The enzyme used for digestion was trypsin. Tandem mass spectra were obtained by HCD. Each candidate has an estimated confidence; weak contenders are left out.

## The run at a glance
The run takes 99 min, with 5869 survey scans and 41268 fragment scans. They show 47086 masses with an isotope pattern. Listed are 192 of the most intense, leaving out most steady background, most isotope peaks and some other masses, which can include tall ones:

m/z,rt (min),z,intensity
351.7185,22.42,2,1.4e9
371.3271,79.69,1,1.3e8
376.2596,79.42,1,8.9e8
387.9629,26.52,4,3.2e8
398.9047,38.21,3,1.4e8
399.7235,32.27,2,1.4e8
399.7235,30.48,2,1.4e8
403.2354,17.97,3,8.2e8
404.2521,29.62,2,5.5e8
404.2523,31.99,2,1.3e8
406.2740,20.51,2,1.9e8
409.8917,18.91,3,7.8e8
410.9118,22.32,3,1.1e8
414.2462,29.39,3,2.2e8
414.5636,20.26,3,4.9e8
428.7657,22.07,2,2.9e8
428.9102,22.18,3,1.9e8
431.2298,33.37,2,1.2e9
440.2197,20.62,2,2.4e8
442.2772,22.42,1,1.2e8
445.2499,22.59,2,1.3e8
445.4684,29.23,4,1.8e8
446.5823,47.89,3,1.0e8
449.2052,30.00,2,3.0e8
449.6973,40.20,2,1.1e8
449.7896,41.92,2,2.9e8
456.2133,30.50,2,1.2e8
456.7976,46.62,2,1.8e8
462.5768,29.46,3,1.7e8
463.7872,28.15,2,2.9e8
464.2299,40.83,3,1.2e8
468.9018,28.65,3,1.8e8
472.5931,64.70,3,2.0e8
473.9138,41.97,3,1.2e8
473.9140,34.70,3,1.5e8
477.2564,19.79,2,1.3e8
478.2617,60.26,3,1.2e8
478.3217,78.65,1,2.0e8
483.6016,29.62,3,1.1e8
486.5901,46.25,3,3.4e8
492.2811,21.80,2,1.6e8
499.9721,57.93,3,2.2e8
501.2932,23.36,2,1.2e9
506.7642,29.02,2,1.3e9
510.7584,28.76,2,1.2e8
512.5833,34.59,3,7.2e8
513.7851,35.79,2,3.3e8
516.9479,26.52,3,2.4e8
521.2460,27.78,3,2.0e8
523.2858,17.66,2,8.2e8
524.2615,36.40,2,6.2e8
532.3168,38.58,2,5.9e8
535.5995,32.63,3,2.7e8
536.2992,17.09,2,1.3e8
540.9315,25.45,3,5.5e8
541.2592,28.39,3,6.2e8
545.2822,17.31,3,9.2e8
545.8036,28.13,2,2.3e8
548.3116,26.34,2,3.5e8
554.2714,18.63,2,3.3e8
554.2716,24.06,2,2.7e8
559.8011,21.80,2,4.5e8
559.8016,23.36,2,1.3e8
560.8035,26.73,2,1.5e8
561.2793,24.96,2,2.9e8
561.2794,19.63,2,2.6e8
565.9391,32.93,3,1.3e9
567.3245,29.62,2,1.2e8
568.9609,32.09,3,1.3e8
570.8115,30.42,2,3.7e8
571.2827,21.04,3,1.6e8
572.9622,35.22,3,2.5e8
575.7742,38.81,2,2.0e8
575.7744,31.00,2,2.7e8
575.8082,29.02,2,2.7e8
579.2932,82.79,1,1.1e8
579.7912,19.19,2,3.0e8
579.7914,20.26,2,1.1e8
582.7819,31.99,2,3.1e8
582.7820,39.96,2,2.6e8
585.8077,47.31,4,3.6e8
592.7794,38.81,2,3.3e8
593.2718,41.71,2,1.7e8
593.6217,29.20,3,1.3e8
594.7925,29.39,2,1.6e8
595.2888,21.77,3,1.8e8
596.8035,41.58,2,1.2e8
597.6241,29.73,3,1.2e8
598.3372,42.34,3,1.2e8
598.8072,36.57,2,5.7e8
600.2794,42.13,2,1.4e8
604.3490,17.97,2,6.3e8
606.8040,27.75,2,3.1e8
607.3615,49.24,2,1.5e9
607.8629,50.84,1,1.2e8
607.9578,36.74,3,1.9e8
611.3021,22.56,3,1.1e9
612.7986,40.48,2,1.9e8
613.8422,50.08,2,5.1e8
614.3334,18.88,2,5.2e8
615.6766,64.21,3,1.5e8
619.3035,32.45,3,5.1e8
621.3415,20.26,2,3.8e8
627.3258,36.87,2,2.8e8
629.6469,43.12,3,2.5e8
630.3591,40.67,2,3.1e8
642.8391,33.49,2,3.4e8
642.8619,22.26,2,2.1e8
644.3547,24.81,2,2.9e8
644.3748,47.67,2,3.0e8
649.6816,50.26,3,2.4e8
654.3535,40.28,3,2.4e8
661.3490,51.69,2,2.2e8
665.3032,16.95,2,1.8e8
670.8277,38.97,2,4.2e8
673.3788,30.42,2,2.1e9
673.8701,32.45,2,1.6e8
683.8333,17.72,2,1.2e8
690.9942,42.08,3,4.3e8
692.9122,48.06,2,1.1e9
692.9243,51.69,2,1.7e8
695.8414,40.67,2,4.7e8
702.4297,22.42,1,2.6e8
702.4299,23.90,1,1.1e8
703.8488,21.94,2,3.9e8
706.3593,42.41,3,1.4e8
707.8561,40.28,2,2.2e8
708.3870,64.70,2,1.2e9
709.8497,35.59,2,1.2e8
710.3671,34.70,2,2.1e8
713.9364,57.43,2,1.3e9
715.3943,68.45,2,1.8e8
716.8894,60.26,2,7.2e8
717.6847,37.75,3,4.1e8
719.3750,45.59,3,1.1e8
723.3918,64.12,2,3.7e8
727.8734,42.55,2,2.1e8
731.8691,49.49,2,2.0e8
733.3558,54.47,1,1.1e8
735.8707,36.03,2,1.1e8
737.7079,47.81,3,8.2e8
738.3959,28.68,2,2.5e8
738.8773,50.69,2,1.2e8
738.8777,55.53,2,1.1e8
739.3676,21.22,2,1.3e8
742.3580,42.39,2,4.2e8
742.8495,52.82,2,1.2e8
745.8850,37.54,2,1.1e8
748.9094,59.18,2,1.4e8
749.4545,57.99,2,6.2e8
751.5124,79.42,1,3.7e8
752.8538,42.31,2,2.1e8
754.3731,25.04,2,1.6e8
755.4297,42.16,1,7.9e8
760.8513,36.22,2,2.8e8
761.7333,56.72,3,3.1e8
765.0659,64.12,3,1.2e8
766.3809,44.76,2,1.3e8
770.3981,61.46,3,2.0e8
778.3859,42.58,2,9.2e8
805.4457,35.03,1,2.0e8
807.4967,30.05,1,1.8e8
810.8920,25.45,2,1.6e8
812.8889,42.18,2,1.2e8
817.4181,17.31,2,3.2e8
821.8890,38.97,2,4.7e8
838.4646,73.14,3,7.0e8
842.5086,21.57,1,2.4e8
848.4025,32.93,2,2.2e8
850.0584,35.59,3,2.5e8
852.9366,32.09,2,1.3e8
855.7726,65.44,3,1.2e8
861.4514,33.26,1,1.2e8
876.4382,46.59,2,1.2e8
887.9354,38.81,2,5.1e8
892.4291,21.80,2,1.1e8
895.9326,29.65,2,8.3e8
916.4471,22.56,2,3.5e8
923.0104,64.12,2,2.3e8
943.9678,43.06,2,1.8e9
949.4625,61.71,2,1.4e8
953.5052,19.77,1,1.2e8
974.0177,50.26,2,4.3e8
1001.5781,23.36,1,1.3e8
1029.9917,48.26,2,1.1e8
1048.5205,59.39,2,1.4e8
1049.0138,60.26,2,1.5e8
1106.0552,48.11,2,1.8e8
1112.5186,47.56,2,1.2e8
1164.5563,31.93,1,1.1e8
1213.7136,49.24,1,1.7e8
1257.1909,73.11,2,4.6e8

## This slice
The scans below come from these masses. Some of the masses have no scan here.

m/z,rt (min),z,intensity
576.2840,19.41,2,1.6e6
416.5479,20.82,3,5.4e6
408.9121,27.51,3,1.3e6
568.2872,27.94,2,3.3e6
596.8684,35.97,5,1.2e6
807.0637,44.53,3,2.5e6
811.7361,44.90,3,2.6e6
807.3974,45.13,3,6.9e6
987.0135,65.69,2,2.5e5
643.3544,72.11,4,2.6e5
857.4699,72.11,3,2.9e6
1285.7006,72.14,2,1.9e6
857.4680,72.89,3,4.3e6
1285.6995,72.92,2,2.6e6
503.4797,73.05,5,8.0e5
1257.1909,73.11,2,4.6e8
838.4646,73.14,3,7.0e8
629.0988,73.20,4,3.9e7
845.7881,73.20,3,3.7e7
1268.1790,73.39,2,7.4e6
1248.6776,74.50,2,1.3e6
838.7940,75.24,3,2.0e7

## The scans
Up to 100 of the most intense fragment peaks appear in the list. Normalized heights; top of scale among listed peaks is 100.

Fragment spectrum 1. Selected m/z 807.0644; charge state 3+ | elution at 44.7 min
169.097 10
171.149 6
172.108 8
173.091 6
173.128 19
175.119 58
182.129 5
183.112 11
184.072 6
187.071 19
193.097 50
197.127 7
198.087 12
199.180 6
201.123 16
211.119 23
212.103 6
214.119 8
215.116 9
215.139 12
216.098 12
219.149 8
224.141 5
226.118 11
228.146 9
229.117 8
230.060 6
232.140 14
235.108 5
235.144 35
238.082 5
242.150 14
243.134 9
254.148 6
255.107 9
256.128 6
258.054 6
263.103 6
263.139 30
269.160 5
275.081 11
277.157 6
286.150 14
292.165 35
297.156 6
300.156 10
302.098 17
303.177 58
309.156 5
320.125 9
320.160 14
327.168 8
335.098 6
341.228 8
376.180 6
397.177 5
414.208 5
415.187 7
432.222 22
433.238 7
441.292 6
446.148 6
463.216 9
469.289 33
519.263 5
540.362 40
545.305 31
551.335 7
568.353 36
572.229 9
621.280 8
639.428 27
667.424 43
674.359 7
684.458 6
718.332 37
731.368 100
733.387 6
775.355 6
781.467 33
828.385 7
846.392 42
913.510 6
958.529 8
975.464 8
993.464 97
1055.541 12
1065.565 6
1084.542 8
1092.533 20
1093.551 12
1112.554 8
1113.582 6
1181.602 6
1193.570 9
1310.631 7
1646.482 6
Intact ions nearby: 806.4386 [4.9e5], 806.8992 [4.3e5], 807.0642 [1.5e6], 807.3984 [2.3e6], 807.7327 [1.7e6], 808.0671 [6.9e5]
Interpretation: ARLQVVNC(+57.02)NGNTVFDGELEAGR (0.99)
Fragment ions:
ion	m/z
int. TV-CO	173.128
y1	175.119
int. TV-H2O	183.112
int. GE	187.071
int. NT-H2O	198.087
int. TV	201.123
b2-NH3	211.119
int. VN	214.119
y2-NH3	215.116
int. EL-CO	215.139
int. NT	216.098
b2	228.146
y2	232.140
int. FD-CO	235.108
b4++	235.144
int. LQ	242.150
int. EL	243.134
int. FD	263.103
int. NC(+57.02)	275.081
y3-NH3	286.150
int. GEL	300.156
int. DGE	302.098
y3	303.177
int. FDG	320.125
b3	341.228
y4-H2O	414.208
y4	432.222
a4	441.292
int. NC(+57.02)NG	446.148
int. TVFD	463.216
b4	469.289
b9-H2O++	519.263
a5	540.362
y5	545.305
b5-NH3	551.335
b5	568.353
a6	639.428
b6	667.424
y7	731.368
b7	781.467
y8-H2O	828.385
y8	846.392
y9-H2O	975.464
y9	993.464
b9	1055.541
y10	1092.533
b10	1112.554
y11	1193.570
b12-NH3	1310.631

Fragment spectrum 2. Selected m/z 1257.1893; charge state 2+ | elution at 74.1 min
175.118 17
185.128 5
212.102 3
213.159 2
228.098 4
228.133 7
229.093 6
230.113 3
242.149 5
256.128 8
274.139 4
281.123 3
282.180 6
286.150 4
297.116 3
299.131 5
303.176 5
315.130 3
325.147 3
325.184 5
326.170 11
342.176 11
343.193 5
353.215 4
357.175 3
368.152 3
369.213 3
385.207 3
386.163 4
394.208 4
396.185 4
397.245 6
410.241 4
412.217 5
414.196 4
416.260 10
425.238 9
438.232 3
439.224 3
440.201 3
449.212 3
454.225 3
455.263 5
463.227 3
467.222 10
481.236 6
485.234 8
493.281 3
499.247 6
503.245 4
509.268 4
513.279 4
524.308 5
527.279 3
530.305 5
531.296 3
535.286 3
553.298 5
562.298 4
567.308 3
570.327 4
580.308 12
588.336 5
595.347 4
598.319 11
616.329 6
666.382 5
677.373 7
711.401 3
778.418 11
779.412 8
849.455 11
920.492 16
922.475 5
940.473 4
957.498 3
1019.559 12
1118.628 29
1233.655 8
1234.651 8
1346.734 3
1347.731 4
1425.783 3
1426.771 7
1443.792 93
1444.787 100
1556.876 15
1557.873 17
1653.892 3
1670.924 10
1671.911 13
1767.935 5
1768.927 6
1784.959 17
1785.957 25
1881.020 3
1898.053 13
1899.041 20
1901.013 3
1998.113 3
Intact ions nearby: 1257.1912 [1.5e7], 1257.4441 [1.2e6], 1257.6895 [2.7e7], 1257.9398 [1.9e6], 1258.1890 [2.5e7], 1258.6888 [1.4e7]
Interpretation: LAGTSSVINNLPLDVVAATFNLQR (0.99)
Fragment ions:
ion	m/z
y1	175.118
b2	185.128
int. AGT-H2O	212.102
int. VI	213.159
int. IN	228.133
int. NN	229.093
int. AGT	230.113
b3	242.149
int. SSV-H2O	256.128
int. SSV	274.139
y2-NH3	286.150
y2	303.176
b4-H2O	325.184
int. PLD	326.170
int. INN	342.176
b4	343.193
int. DVVA	385.207
b5-H2O	412.217
y3	416.260
int. PLDV	425.238
int. INNL	455.263
b6-H2O	499.247
y4-NH3	513.279
int. PLDVV	524.308
y4	530.305
a7	588.336
int. PLDVVA	595.347
b7-H2O	598.319
b7	616.329
y5	677.373
b8-H2O	711.401
y6	778.418
y7	849.455
y8	920.492
b10-NH3	940.473
b10	957.498
y9	1019.559
y10	1118.628
y11	1233.655
y11 isotope	1234.651
y12	1346.734
y12 isotope	1347.731
y13-H2O	1425.783
y13-NH3	1426.771
y13	1443.792
y13 isotope	1444.787
y14	1556.876
y14 isotope	1557.873
y15-NH3	1653.892
y15	1670.924
y16-NH3	1767.935
y16-NH3 isotope	1768.927
y16	1784.959
y16 isotope	1785.957
y17-NH3	1881.020
y17	1898.053
y17 isotope	1899.041

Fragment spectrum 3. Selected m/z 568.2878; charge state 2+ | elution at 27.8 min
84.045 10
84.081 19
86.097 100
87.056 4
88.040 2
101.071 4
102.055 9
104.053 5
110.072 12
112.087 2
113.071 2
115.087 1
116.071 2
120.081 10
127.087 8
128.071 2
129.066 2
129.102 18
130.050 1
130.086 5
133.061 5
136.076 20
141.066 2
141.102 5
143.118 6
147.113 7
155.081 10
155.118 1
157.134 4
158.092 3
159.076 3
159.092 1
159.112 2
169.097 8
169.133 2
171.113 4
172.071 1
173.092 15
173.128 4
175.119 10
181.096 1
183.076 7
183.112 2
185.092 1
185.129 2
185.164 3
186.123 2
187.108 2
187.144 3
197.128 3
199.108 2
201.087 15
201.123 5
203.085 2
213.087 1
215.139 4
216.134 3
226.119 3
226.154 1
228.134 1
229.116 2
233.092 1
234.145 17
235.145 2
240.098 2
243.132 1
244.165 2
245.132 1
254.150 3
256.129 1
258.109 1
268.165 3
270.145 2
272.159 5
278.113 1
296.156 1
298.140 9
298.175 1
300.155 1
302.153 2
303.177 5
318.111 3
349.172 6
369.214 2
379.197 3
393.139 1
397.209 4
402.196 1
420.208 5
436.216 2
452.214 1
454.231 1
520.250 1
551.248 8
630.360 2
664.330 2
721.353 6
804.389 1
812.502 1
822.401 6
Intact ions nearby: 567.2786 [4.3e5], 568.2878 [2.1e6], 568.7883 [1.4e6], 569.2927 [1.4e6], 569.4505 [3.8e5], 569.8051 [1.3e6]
Interpretation: EAITGIMADSK (0.99)
Fragment ions:
ion	m/z
immonium E-H2O	84.045
immonium K-NH3	84.081
immonium L/I	86.097
immonium D	88.040
a1	102.055
immonium M	104.053
y1-H2O	129.102
y1-NH3	130.086
int. TG-H2O	141.066
int. GI-CO	143.118
y1	147.113
int. AI-CO	157.134
int. TG	159.076
int. GI	171.113
a2	173.092
b2-H2O	183.076
int. AI	185.129
int. IT-CO	187.144
int. IT-H2O	197.128
b2	201.087
int. MA	203.085
int. IT	215.139
y2-H2O	216.134
y2	234.145
int. IM	245.132
int. ITG-H2O	254.150
int. ITG	272.159
int. GIM	302.153
int. MAD	318.111
y3	349.172
b4-H2O	397.209
y4-H2O	402.196
y4	420.208
b5-H2O	454.231
y5	551.248
y6	664.330
y7	721.353
y8-H2O	804.389
y8	822.401

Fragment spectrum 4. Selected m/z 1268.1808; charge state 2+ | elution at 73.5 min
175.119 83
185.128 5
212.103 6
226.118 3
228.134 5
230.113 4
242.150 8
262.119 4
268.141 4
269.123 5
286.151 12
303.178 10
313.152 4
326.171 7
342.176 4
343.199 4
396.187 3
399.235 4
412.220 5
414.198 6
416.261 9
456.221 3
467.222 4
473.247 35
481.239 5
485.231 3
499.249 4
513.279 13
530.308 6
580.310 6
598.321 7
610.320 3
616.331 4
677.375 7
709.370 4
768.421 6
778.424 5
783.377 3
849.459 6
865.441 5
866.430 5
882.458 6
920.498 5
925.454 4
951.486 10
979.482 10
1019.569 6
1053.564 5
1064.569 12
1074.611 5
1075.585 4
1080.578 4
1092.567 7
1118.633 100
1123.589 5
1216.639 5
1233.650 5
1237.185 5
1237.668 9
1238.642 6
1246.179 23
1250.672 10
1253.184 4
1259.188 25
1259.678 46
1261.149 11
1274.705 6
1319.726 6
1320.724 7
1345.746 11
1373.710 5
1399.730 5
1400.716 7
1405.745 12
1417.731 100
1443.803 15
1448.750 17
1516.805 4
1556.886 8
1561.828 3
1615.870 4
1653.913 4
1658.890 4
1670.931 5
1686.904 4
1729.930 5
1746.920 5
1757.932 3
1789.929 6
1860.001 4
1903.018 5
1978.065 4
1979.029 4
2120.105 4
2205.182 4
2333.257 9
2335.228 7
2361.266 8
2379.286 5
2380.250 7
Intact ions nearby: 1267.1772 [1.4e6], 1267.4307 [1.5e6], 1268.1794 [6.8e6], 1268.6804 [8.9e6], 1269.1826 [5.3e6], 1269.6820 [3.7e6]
Interpretation: not identified

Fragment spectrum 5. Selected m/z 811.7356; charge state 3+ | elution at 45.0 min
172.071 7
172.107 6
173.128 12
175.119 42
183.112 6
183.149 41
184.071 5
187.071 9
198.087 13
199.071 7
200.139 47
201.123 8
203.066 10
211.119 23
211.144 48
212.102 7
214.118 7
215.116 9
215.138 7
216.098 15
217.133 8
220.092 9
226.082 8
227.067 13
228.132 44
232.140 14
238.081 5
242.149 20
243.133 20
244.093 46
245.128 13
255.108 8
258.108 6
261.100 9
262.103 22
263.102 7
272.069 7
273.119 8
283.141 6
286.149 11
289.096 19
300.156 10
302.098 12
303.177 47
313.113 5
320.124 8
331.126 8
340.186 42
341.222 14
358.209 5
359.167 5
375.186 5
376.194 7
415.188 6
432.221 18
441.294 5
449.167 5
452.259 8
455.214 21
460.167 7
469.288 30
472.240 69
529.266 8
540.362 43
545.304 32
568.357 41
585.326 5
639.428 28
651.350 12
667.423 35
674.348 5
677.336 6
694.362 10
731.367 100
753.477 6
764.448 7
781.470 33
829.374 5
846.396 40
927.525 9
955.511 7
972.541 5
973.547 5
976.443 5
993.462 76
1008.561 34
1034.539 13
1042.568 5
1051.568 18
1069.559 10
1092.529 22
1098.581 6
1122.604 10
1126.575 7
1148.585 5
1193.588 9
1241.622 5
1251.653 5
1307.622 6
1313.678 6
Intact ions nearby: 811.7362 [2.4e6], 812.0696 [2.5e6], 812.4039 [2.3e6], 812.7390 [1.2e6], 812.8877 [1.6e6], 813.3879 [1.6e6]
Relative to scan 1, the neutral mass is about 14.01 Da heavier. Shared peaks include scan 1's y3, y4, y5, y7, y8, y9, y10 and y11. Moved by the same mass: scan 1's b9 to 1069.559, b10 to 1126.575.
Interpretation: ARLQVVNC(+71.04)NGNTVFDGELEAGR (0.90)
Fragment ions:
ion	m/z
y1	175.119
b2-NH3	211.119
y2-NH3	215.116
y2	232.140
int. GNT-H2O	255.108
int. EAG	258.108
int. GNT	273.119
y3-NH3	286.149
int. GEL	300.156
int. DGE	302.098
y3	303.177
int. FDG	320.124
y4-NH3	415.188
y4	432.221
a4	441.294
int. FDGE	449.167
b4-NH3	452.259
b4	469.288
a5	540.362
y5	545.304
b5	568.357
a6	639.428
b6	667.423
y6	674.348
y7	731.367
a7	753.477
b7-NH3	764.448
b7	781.470
y8-NH3	829.374
y8	846.396
a8	927.525
b8	955.511
y9-NH3	976.443
y9	993.462
b9	1069.559
y10	1092.529
a10	1098.581
b10	1126.575
y11	1193.588
y12	1307.622

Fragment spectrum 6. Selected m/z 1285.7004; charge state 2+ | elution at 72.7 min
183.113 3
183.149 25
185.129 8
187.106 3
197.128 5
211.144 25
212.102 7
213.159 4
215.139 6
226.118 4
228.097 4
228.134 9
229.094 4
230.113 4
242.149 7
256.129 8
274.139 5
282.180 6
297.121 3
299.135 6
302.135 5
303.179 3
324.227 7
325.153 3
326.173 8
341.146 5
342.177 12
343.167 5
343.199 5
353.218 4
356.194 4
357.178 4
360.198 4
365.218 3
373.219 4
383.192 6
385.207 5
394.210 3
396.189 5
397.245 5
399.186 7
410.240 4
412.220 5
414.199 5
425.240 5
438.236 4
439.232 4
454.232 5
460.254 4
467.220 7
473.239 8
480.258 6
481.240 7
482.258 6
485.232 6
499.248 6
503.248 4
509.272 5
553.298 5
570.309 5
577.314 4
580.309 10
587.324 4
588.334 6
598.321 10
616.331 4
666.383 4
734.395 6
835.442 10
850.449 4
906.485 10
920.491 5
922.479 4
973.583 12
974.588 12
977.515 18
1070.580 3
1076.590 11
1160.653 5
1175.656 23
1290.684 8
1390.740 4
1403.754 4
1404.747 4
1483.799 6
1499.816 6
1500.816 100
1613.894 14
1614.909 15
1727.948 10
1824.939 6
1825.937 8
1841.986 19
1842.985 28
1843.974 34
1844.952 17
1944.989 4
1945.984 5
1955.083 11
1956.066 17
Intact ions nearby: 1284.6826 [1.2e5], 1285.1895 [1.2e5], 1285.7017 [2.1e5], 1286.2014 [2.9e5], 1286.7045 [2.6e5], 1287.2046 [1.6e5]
Interpretation: unknown

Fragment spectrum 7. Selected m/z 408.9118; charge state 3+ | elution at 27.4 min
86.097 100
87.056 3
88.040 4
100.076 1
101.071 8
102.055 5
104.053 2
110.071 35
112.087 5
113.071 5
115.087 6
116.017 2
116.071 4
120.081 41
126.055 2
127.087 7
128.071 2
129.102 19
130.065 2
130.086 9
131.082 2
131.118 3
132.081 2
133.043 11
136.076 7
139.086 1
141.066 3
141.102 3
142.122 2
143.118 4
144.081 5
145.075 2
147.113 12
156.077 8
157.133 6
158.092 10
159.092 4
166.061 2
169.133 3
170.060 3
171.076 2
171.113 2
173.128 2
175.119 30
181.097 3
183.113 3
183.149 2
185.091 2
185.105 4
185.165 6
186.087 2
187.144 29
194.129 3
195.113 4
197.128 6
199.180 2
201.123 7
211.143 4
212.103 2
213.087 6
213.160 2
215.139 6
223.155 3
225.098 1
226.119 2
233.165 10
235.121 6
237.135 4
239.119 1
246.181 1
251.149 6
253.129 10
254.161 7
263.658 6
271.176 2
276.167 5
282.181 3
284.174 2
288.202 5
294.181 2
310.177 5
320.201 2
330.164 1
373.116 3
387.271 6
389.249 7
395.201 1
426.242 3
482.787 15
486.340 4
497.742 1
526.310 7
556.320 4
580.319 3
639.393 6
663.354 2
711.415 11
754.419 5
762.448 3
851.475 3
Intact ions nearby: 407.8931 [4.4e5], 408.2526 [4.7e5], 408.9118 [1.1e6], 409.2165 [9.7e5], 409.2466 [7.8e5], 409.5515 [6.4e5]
Interpretation: IFPRPTAGPLR (0.60)
Fragment ions:
ion	m/z
immonium L/I	86.097
immonium R-NH3	112.087
immonium F	120.081
y1-NH3	158.092
y1	175.119
int. AGP	226.119
a2	233.165
y2-NH3	271.176
y2	288.202
int. RPTA	426.242
y9++	482.787
y10++	556.320
int. PRPTAG	580.319
y7	711.415

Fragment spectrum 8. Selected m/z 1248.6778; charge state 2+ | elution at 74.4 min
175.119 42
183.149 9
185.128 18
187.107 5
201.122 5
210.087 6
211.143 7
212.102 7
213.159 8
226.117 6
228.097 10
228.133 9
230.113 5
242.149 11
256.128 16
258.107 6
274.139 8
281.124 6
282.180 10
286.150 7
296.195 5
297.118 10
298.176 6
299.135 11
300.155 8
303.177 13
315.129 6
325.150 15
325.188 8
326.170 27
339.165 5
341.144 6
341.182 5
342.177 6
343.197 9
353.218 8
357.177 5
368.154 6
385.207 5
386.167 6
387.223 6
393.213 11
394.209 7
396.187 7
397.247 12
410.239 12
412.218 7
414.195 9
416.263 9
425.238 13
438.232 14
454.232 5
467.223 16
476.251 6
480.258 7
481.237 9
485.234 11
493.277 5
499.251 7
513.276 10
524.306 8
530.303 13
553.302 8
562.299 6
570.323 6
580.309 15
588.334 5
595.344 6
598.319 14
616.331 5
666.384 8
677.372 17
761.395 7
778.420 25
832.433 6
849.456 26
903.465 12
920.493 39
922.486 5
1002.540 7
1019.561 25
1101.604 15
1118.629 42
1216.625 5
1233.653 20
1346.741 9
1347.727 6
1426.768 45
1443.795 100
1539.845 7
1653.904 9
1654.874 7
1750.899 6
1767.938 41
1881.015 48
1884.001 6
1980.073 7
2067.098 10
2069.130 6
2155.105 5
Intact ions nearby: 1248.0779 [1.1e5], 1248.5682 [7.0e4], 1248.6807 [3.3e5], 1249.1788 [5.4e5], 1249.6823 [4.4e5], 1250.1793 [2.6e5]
Relative to scan 2, this peptide measures about 17.02 Da lighter. The peaks in common include scan 2's y6, y7, y8, y9, y10, y11, y12 and y13. Shifted by that mass: that scan's y15 to 1653.904, y16 to 1767.938, y17 to 1881.015.
Interpretation: LAGTSSVINN(-17.03)LPLDVVAATFNLQR (0.50); alternatively LAGTSSVIN(-17.03)NLPLDVVAATFNLQR (0.15)
Fragment ions (first sequence):
ion	m/z
y1	175.119
int. LP-CO	183.149
b2	185.128
int. SV	187.107
int. LP	211.143
int. AGT-H2O	212.102
int. VI	213.159
int. IN	228.133
int. AGT	230.113
b3	242.149
int. SSV-H2O	256.128
int. SSV	274.139
y2-NH3	286.150
y2	303.177
int. INN(-17.03)	325.150
b4-H2O	325.188
int. PLD	326.170
b4	343.197
int. DVVA	385.207
int. SSVI	387.223
b5-H2O	412.218
y3	416.263
int. PLDV	425.238
int. INN(-17.03)L	438.232
int. TFNL	476.251
b6-H2O	499.251
y4-NH3	513.276
int. PLDVV	524.306
y4	530.303
a7	588.334
int. PLDVVA	595.344
b7-H2O	598.319
b7	616.331
y5	677.372
y6-NH3	761.395
y6	778.420
y7-NH3	832.433
y7	849.456
y8-NH3	903.465
y8	920.493
y9-NH3	1002.540
y9	1019.561
y10-NH3	1101.604
y10	1118.629
y11-NH3	1216.625
y11	1233.653
y12	1346.741
y13-NH3	1426.768
y13	1443.795
y14-NH3	1539.845
y15	1653.904
y16-NH3	1750.899
y16	1767.938
y17	1881.015
y18	1980.073

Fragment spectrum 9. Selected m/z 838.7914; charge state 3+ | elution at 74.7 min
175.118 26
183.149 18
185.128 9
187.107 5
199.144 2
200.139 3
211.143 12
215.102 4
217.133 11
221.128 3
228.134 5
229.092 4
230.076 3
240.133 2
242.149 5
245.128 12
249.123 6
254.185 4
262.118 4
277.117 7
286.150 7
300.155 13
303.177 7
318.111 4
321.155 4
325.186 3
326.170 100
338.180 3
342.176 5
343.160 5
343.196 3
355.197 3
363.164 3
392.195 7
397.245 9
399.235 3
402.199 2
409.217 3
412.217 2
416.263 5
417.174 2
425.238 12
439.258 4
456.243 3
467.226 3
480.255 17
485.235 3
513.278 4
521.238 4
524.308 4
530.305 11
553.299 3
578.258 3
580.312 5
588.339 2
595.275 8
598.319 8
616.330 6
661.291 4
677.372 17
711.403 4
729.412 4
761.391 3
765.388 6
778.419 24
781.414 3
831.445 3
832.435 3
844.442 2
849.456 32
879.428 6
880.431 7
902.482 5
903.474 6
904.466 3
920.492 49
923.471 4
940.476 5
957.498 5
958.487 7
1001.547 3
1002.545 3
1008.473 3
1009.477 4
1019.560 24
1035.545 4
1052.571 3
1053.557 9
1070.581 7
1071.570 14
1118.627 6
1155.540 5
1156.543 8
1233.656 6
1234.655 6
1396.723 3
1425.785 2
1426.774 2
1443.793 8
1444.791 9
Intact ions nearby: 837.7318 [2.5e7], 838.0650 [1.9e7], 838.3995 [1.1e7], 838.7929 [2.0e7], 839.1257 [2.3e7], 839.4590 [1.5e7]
Relative to scan 2, the neutral mass is about 0.99 Da heavier. Shared peaks include scan 2's y5, y6, y7, y8, y9, y10, y11 and y13. Shifted by that mass: that scan's b10 to 958.487.
Interpretation: LAGTSSVIN(+0.98)NLPLDVVAATFNLQR (0.65); alternatively LAGTSSVINN(+0.98)LPLDVVAATFNLQR (0.20); alternatively LAGTSSVINNLPLDVVAATFNLQR selected as M+1 (0.10)
Fragment ions (first sequence):
ion	m/z
y1	175.118
int. LP-CO	183.149
b2	185.128
int. SV	187.107
int. VV	199.144
int. NL-CO	200.139
int. LP	211.143
int. DV	215.102
int. TF-CO	221.128
int. NL	228.134
int. N(+0.98)N	230.076
b3	242.149
int. TF	249.123
int. FN	262.118
y2-NH3	286.150
y2	303.177
b4-H2O	325.186
int. PLD	326.170
int. IN(+0.98)N	343.160
b4	343.196
int. TFN	363.164
y3-NH3	399.235
b5-H2O	412.217
y3	416.263
int. PLDV	425.238
int. IN(+0.98)NL	456.243
y4-NH3	513.278
int. PLDVV	524.308
y4	530.305
b7-H2O	598.319
b7	616.330
y5	677.372
b8-H2O	711.403
b8	729.412
y6-NH3	761.391
y6	778.419
y7-H2O	831.445
y7-NH3	832.435
b9	844.442
y7	849.456
y8-H2O	902.482
y8-NH3	903.474
y8	920.492
b10-H2O	940.476
b10	958.487
y9-H2O	1001.547
y9-H2O isotope	1002.545
y9	1019.560
b11-H2O	1053.557
b11	1071.570
y10	1118.627
y11	1233.656
y11 isotope	1234.655
b14	1396.723
y13-H2O	1425.785
y13-NH3	1426.774
y13	1443.793
y13 isotope	1444.791

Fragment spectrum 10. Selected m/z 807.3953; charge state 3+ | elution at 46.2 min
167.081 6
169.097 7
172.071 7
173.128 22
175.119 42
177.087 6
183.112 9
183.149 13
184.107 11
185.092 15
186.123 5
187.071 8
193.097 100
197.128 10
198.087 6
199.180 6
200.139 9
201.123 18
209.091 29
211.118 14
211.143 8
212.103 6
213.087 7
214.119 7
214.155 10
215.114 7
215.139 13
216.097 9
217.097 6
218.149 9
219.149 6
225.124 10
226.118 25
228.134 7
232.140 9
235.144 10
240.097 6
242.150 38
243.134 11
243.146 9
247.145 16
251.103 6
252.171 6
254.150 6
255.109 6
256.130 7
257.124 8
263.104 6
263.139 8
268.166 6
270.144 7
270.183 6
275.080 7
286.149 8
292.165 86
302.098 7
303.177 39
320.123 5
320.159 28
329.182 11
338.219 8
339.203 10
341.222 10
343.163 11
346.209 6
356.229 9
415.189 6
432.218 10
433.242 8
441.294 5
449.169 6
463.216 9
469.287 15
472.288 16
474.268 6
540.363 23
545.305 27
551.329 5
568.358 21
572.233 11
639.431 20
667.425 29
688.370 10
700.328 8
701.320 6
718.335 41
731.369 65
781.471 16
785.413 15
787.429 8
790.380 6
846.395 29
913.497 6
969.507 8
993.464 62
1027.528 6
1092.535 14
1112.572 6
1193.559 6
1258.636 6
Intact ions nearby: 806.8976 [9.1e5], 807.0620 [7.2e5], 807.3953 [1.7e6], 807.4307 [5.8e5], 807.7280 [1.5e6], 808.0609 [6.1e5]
Interpretation: ARLQVVNC(+57.02)N(+0.98)GNTVFDGELEAGR (0.40); alternatively ARLQVVNC(+57.02)NGNTVFDGELEAGR selected as M+1 (0.30); alternatively ARLQVVNC(+57.02)NGN(+0.98)TVFDGELEAGR (0.20)
Fragment ions (first sequence):
ion	m/z
y1	175.119
b2-NH3	211.118
y2-NH3	215.114
y2	232.140
b4++	235.144
y3-NH3	286.149
int. DGE	302.098
y3	303.177
int. FDG	320.123
y4-NH3	415.189
y4	432.218
a4	441.294
int. FDGE	449.169
int. TVFD	463.216
b4	469.287
a5	540.363
y5	545.305
b5-NH3	551.329
b5	568.358
a6	639.431
b6	667.425
y7	731.369
b7	781.471
y8	846.395
y9	993.464
y10	1092.535

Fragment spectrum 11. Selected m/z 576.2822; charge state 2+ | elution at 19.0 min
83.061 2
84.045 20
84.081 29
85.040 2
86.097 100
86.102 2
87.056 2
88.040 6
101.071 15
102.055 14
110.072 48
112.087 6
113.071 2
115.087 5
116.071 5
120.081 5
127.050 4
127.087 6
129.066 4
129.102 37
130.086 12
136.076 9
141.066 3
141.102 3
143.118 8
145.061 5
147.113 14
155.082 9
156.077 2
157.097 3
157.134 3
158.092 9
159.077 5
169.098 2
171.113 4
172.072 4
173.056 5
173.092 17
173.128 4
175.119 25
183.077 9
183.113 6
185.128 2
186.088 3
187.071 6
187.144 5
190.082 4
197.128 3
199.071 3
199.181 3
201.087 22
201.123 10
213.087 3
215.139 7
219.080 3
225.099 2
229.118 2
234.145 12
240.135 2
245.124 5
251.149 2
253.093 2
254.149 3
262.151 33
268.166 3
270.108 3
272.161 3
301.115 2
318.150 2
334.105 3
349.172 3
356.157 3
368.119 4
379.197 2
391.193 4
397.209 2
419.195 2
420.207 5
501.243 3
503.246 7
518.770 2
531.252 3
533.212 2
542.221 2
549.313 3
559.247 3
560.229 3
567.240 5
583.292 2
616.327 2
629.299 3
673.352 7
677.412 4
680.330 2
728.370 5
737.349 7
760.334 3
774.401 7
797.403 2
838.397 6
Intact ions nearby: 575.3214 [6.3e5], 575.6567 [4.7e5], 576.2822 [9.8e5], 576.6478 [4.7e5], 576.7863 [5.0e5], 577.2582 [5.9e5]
Relative to scan 3, this peptide measures about 15.99 Da heavier. Recurring here: scan 3's b2, y1, y2, y3 and y4. Shifted by that mass: that scan's y5 to 567.240, y6 to 680.330, y7 to 737.349, y8 to 838.397.
Interpretation: EAITGIM(+15.99)ADSK (0.99)
Fragment ions:
ion	m/z
immonium E-H2O	84.045
immonium K-NH3	84.081
immonium L/I	86.097
immonium D	88.040
a1	102.055
y1-H2O	129.102
y1-NH3	130.086
y1	147.113
a2	173.092
b2-H2O	183.077
b2	201.087
y2	234.145
int. ITG-H2O	254.149
int. ITG	272.161
int. GIM(+15.99)	318.150
int. M(+15.99)AD	334.105
y3	349.172
b4-H2O	397.209
int. TGIM(+15.99)	419.195
y4	420.207
y10-NH3++	503.246
y5	567.240
y6-CH4SO	616.327
y7-CH4SO	673.352
y6	680.330
y7	737.349
y8-CH4SO	774.401
y8	838.397

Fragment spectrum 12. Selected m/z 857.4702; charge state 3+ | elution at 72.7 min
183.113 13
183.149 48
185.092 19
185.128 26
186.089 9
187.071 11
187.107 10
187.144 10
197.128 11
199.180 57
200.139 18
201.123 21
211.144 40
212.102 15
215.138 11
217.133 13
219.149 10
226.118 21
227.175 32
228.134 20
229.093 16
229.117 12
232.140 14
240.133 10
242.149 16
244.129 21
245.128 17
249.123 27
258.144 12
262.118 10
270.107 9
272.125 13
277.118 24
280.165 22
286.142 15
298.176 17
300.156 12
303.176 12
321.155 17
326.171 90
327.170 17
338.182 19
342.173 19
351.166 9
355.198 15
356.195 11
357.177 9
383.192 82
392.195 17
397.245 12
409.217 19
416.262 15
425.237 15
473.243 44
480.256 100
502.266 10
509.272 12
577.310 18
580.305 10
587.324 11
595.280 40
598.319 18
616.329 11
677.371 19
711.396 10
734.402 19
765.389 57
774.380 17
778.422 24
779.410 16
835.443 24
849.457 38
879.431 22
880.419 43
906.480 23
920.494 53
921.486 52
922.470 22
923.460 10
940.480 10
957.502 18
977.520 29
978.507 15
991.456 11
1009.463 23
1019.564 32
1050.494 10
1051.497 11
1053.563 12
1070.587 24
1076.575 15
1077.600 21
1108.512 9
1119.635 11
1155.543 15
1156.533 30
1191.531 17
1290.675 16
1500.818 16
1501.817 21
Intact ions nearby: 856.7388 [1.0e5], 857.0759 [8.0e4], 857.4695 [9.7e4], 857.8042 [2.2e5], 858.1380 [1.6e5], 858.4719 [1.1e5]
Relative to scan 2, the neutral mass is about 57.02 Da heavier. Shared peaks include scan 2's b10, y2, y3, y5, y6, y7, y8 and y9. Moved by the same mass: scan 2's y11 to 1290.675, y13 to 1500.818.
Interpretation: LAGTSSVINNLPLD(+57.02)VVAATFNLQR (0.70)
Fragment ions:
ion	m/z
b2	185.128
int. AAT-H2O	226.118
b3	242.149
int. AAT	244.129
y2	303.176
int. NLQ	356.195
int. PLD(+57.02)	383.192
y3	416.262
y7++	425.237
b7-H2O	598.319
b7	616.329
y5	677.371
b8-H2O	711.396
y6	778.422
y7	849.457
y8	920.494
y16++	921.486
b10-NH3	940.480
b10	957.502
y9	1019.564
b11-NH3	1053.563
b11	1070.587
y11	1290.675
y13	1500.818
y13 isotope	1501.817

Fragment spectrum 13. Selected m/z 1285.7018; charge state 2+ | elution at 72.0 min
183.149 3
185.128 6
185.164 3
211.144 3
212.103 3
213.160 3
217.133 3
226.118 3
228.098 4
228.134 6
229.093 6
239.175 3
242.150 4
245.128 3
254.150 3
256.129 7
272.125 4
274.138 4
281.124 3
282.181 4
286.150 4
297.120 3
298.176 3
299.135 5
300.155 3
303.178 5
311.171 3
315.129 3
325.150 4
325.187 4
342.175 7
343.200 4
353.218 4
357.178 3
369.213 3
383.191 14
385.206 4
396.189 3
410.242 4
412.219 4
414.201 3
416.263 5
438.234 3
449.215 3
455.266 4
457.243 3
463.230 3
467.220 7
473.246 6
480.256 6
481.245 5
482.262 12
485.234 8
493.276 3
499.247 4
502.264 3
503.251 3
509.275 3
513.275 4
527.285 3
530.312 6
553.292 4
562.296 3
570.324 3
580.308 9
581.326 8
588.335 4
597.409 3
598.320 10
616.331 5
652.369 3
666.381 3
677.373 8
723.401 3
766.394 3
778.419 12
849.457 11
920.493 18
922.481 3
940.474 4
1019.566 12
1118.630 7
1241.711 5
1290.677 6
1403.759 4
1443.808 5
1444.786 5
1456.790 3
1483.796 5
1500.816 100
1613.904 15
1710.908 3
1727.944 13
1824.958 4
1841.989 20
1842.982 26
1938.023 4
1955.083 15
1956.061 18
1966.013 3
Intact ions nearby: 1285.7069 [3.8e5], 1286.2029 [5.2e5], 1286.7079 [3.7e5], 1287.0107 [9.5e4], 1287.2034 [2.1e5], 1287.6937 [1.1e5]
Compared with scan 2, this peptide measures about 57.03 Da heavier. Shared peaks include that scan's y3, y4, y5, y6, y7, y8, y9 and y10. Moved by the same mass: scan 2's y11 to 1290.677, y12 to 1403.759, y13 to 1500.816, y14 to 1613.904, y15 to 1727.944.
Interpretation: LAGTSSVINNLPLD(+57.02)VVAATFNLQR (0.90)
Fragment ions:
ion	m/z
int. LP-CO	183.149
b2	185.128
int. VI-CO	185.164
int. LP	211.144
int. VI	213.160
int. IN	228.134
int. NN	229.093
b3	242.150
int. SSV-H2O	256.129
int. D(+57.02)V	272.125
int. SSV	274.138
y2-NH3	286.150
y2	303.178
b4-H2O	325.187
int. INN	342.175
b4	343.200
int. PLD(+57.02)	383.191
int. LD(+57.02)V	385.206
b5-H2O	412.219
y3	416.263
int. PLD(+57.02)V	482.262
b6-H2O	499.247
y4-NH3	513.275
y4	530.312
int. PLD(+57.02)VV	581.326
a7	588.335
b7-H2O	598.320
b7	616.331
int. PLD(+57.02)VVA	652.369
y5	677.373
y6	778.419
y7	849.457
y8	920.493
b10-NH3	940.474
y9	1019.566
y10	1118.630
y11	1290.677
y12	1403.759
y13-NH3	1483.796
y13	1500.816
y14	1613.904
y15-NH3	1710.908
y15	1727.944
y16-NH3	1824.958
y16	1841.989
y16 isotope	1842.982
y17-NH3	1938.023
y17	1955.083

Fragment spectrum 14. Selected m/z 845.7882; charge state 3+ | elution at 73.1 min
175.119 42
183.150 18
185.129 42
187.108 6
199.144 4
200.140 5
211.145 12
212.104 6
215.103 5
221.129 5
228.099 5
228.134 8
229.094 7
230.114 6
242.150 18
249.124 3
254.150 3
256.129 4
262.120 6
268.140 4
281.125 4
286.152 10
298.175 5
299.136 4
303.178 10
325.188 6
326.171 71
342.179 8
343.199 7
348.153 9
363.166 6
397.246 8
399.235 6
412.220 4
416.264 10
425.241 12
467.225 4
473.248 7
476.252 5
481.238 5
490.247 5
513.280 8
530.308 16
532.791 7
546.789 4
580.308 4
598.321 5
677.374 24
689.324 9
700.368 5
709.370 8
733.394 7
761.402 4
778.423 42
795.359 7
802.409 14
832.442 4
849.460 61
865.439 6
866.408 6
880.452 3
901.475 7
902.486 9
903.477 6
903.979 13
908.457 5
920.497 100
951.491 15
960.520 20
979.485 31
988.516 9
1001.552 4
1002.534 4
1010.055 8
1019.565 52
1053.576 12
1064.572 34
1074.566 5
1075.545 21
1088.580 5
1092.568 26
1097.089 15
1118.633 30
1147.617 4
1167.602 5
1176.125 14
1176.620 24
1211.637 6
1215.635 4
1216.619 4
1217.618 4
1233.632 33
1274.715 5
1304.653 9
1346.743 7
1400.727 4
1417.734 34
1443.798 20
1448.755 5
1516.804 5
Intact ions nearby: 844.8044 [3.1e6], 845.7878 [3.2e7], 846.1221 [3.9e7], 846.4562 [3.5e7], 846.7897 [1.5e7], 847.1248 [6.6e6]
Interpretation: no peptide assigned

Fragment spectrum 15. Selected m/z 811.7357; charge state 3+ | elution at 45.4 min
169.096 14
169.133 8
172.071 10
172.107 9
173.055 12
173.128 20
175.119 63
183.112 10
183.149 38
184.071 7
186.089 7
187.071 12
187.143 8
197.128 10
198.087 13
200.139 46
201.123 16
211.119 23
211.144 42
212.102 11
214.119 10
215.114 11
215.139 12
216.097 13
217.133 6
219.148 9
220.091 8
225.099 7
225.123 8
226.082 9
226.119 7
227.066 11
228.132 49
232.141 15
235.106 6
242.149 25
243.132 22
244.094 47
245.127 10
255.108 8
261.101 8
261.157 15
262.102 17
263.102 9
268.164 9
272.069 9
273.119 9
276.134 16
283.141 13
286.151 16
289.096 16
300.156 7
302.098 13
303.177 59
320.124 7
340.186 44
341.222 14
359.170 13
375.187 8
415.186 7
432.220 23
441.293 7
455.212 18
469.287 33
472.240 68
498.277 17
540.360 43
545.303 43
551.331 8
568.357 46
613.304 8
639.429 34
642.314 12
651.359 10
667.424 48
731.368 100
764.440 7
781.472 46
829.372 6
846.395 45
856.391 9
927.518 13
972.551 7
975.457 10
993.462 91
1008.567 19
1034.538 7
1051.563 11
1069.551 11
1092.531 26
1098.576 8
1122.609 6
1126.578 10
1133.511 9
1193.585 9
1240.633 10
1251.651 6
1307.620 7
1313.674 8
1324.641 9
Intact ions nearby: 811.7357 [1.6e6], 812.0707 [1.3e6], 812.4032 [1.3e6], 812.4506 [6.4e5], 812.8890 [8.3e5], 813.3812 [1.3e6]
Same precursor as scan 5 and at about the same time. The peaks in common include that scan's y4, y5, y7, y8, y9, y10, y11 and y12.
Interpretation: ARLQVVNC(+71.04)NGNTVFDGELEAGR (0.75)
Fragment ions:
ion	m/z
int. NG	172.071
int. DG	173.055
int. TV-CO	173.128
y1	175.119
int. TV-H2O	183.112
int. GE	187.071
int. NT-H2O	198.087
int. QV-CO	200.139
int. TV	201.123
b2-NH3	211.119
int. VN	214.119
y2-NH3	215.114
int. EL-CO	215.139
int. NT	216.097
int. EL-H2O	225.123
int. QV	228.132
y2	232.141
int. FD-CO	235.106
int. LQ	242.149
int. EL	243.132
int. GNT-H2O	255.108
int. NC(+71.04)-CO	261.101
int. FD	263.102
int. GNT	273.119
y3-NH3	286.151
int. NC(+71.04)	289.096
int. GEL	300.156
int. DGE	302.098
y3	303.177
int. FDG	320.124
y4	432.220
a4	441.293
b4	469.287
a5	540.360
y5	545.303
b5-NH3	551.331
b5	568.357
a6	639.429
b6	667.424
y7	731.368
b7-NH3	764.440
b7	781.472
y8-NH3	829.372
y8	846.395
y9-H2O	975.457
y9	993.462
b9	1069.551
y10	1092.531
a10	1098.576
b10	1126.578
y11	1193.585
y12	1307.620
b12-NH3	1324.641

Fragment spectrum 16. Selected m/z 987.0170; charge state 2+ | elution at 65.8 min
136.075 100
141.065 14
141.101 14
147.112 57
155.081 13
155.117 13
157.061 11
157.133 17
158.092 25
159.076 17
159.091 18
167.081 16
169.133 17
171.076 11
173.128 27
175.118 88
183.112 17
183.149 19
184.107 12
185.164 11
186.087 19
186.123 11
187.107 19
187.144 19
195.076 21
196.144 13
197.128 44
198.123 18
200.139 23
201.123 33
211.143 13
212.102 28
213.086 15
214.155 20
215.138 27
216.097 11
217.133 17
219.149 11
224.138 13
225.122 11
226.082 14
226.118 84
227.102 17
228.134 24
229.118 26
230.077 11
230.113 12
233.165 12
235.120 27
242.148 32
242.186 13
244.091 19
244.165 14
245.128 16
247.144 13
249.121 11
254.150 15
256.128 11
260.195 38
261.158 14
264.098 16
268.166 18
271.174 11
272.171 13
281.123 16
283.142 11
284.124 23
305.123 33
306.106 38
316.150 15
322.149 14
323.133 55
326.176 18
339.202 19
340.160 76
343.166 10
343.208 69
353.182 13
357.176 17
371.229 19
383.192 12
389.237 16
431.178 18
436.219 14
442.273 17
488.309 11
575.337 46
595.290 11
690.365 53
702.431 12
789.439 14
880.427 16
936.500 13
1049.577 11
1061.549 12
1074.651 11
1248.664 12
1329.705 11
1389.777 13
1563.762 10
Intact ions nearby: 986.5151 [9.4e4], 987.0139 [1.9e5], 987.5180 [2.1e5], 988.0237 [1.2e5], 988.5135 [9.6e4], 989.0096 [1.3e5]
Interpretation: NPQLQDLDIFVN(+0.98)SVEIK (0.99)
Fragment ions:
ion	m/z
y1	147.112
a2	184.107
b2-NH3	195.076
b2	212.102
y2-H2O	242.186
y2	260.195
int. SVE	316.150
b3-H2O	322.149
b3-NH3	323.133
int. PQL	339.202
b3	340.160
int. LQD	357.176
y3-H2O	371.229
y3	389.237
int. N(+0.98)SVE	431.178
b4-NH3	436.219
y4	488.309
y5	575.337
y6	690.365
y7	789.439
y8	936.500
y9	1049.577

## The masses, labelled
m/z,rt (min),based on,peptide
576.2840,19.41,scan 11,EAITGIM(+15.99)ADSK
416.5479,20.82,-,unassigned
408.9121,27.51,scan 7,IFPRPTAGPLR (uncertain)
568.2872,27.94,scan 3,EAITGIMADSK
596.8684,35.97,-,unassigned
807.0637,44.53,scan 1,ARLQVVNC(+57.02)NGNTVFDGELEAGR
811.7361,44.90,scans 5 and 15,ARLQVVNC(+71.04)NGNTVFDGELEAGR
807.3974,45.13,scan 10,ARLQVVNC(+57.02)N(+0.98)GNTVFDGELEAGR (modification uncertain)
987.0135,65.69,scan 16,NPQLQDLDIFVN(+0.98)SVEIK
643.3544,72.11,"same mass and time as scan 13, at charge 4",LAGTSSVINNLPLD(+57.02)VVAATFNLQR
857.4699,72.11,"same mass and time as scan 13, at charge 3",LAGTSSVINNLPLD(+57.02)VVAATFNLQR
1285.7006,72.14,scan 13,LAGTSSVINNLPLD(+57.02)VVAATFNLQR
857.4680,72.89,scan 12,LAGTSSVINNLPLD(+57.02)VVAATFNLQR (uncertain)
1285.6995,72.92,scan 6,unassigned
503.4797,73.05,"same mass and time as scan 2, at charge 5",LAGTSSVINNLPLDVVAATFNLQR
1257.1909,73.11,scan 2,LAGTSSVINNLPLDVVAATFNLQR
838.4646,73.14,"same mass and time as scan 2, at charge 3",LAGTSSVINNLPLDVVAATFNLQR
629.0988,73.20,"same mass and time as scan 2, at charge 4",LAGTSSVINNLPLDVVAATFNLQR
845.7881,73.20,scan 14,unassigned
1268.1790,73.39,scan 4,unassigned
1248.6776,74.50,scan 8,LAGTSSVINN(-17.03)LPLDVVAATFNLQR (uncertain)
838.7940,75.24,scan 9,LAGTSSVIN(+0.98)NLPLDVVAATFNLQR (modification uncertain)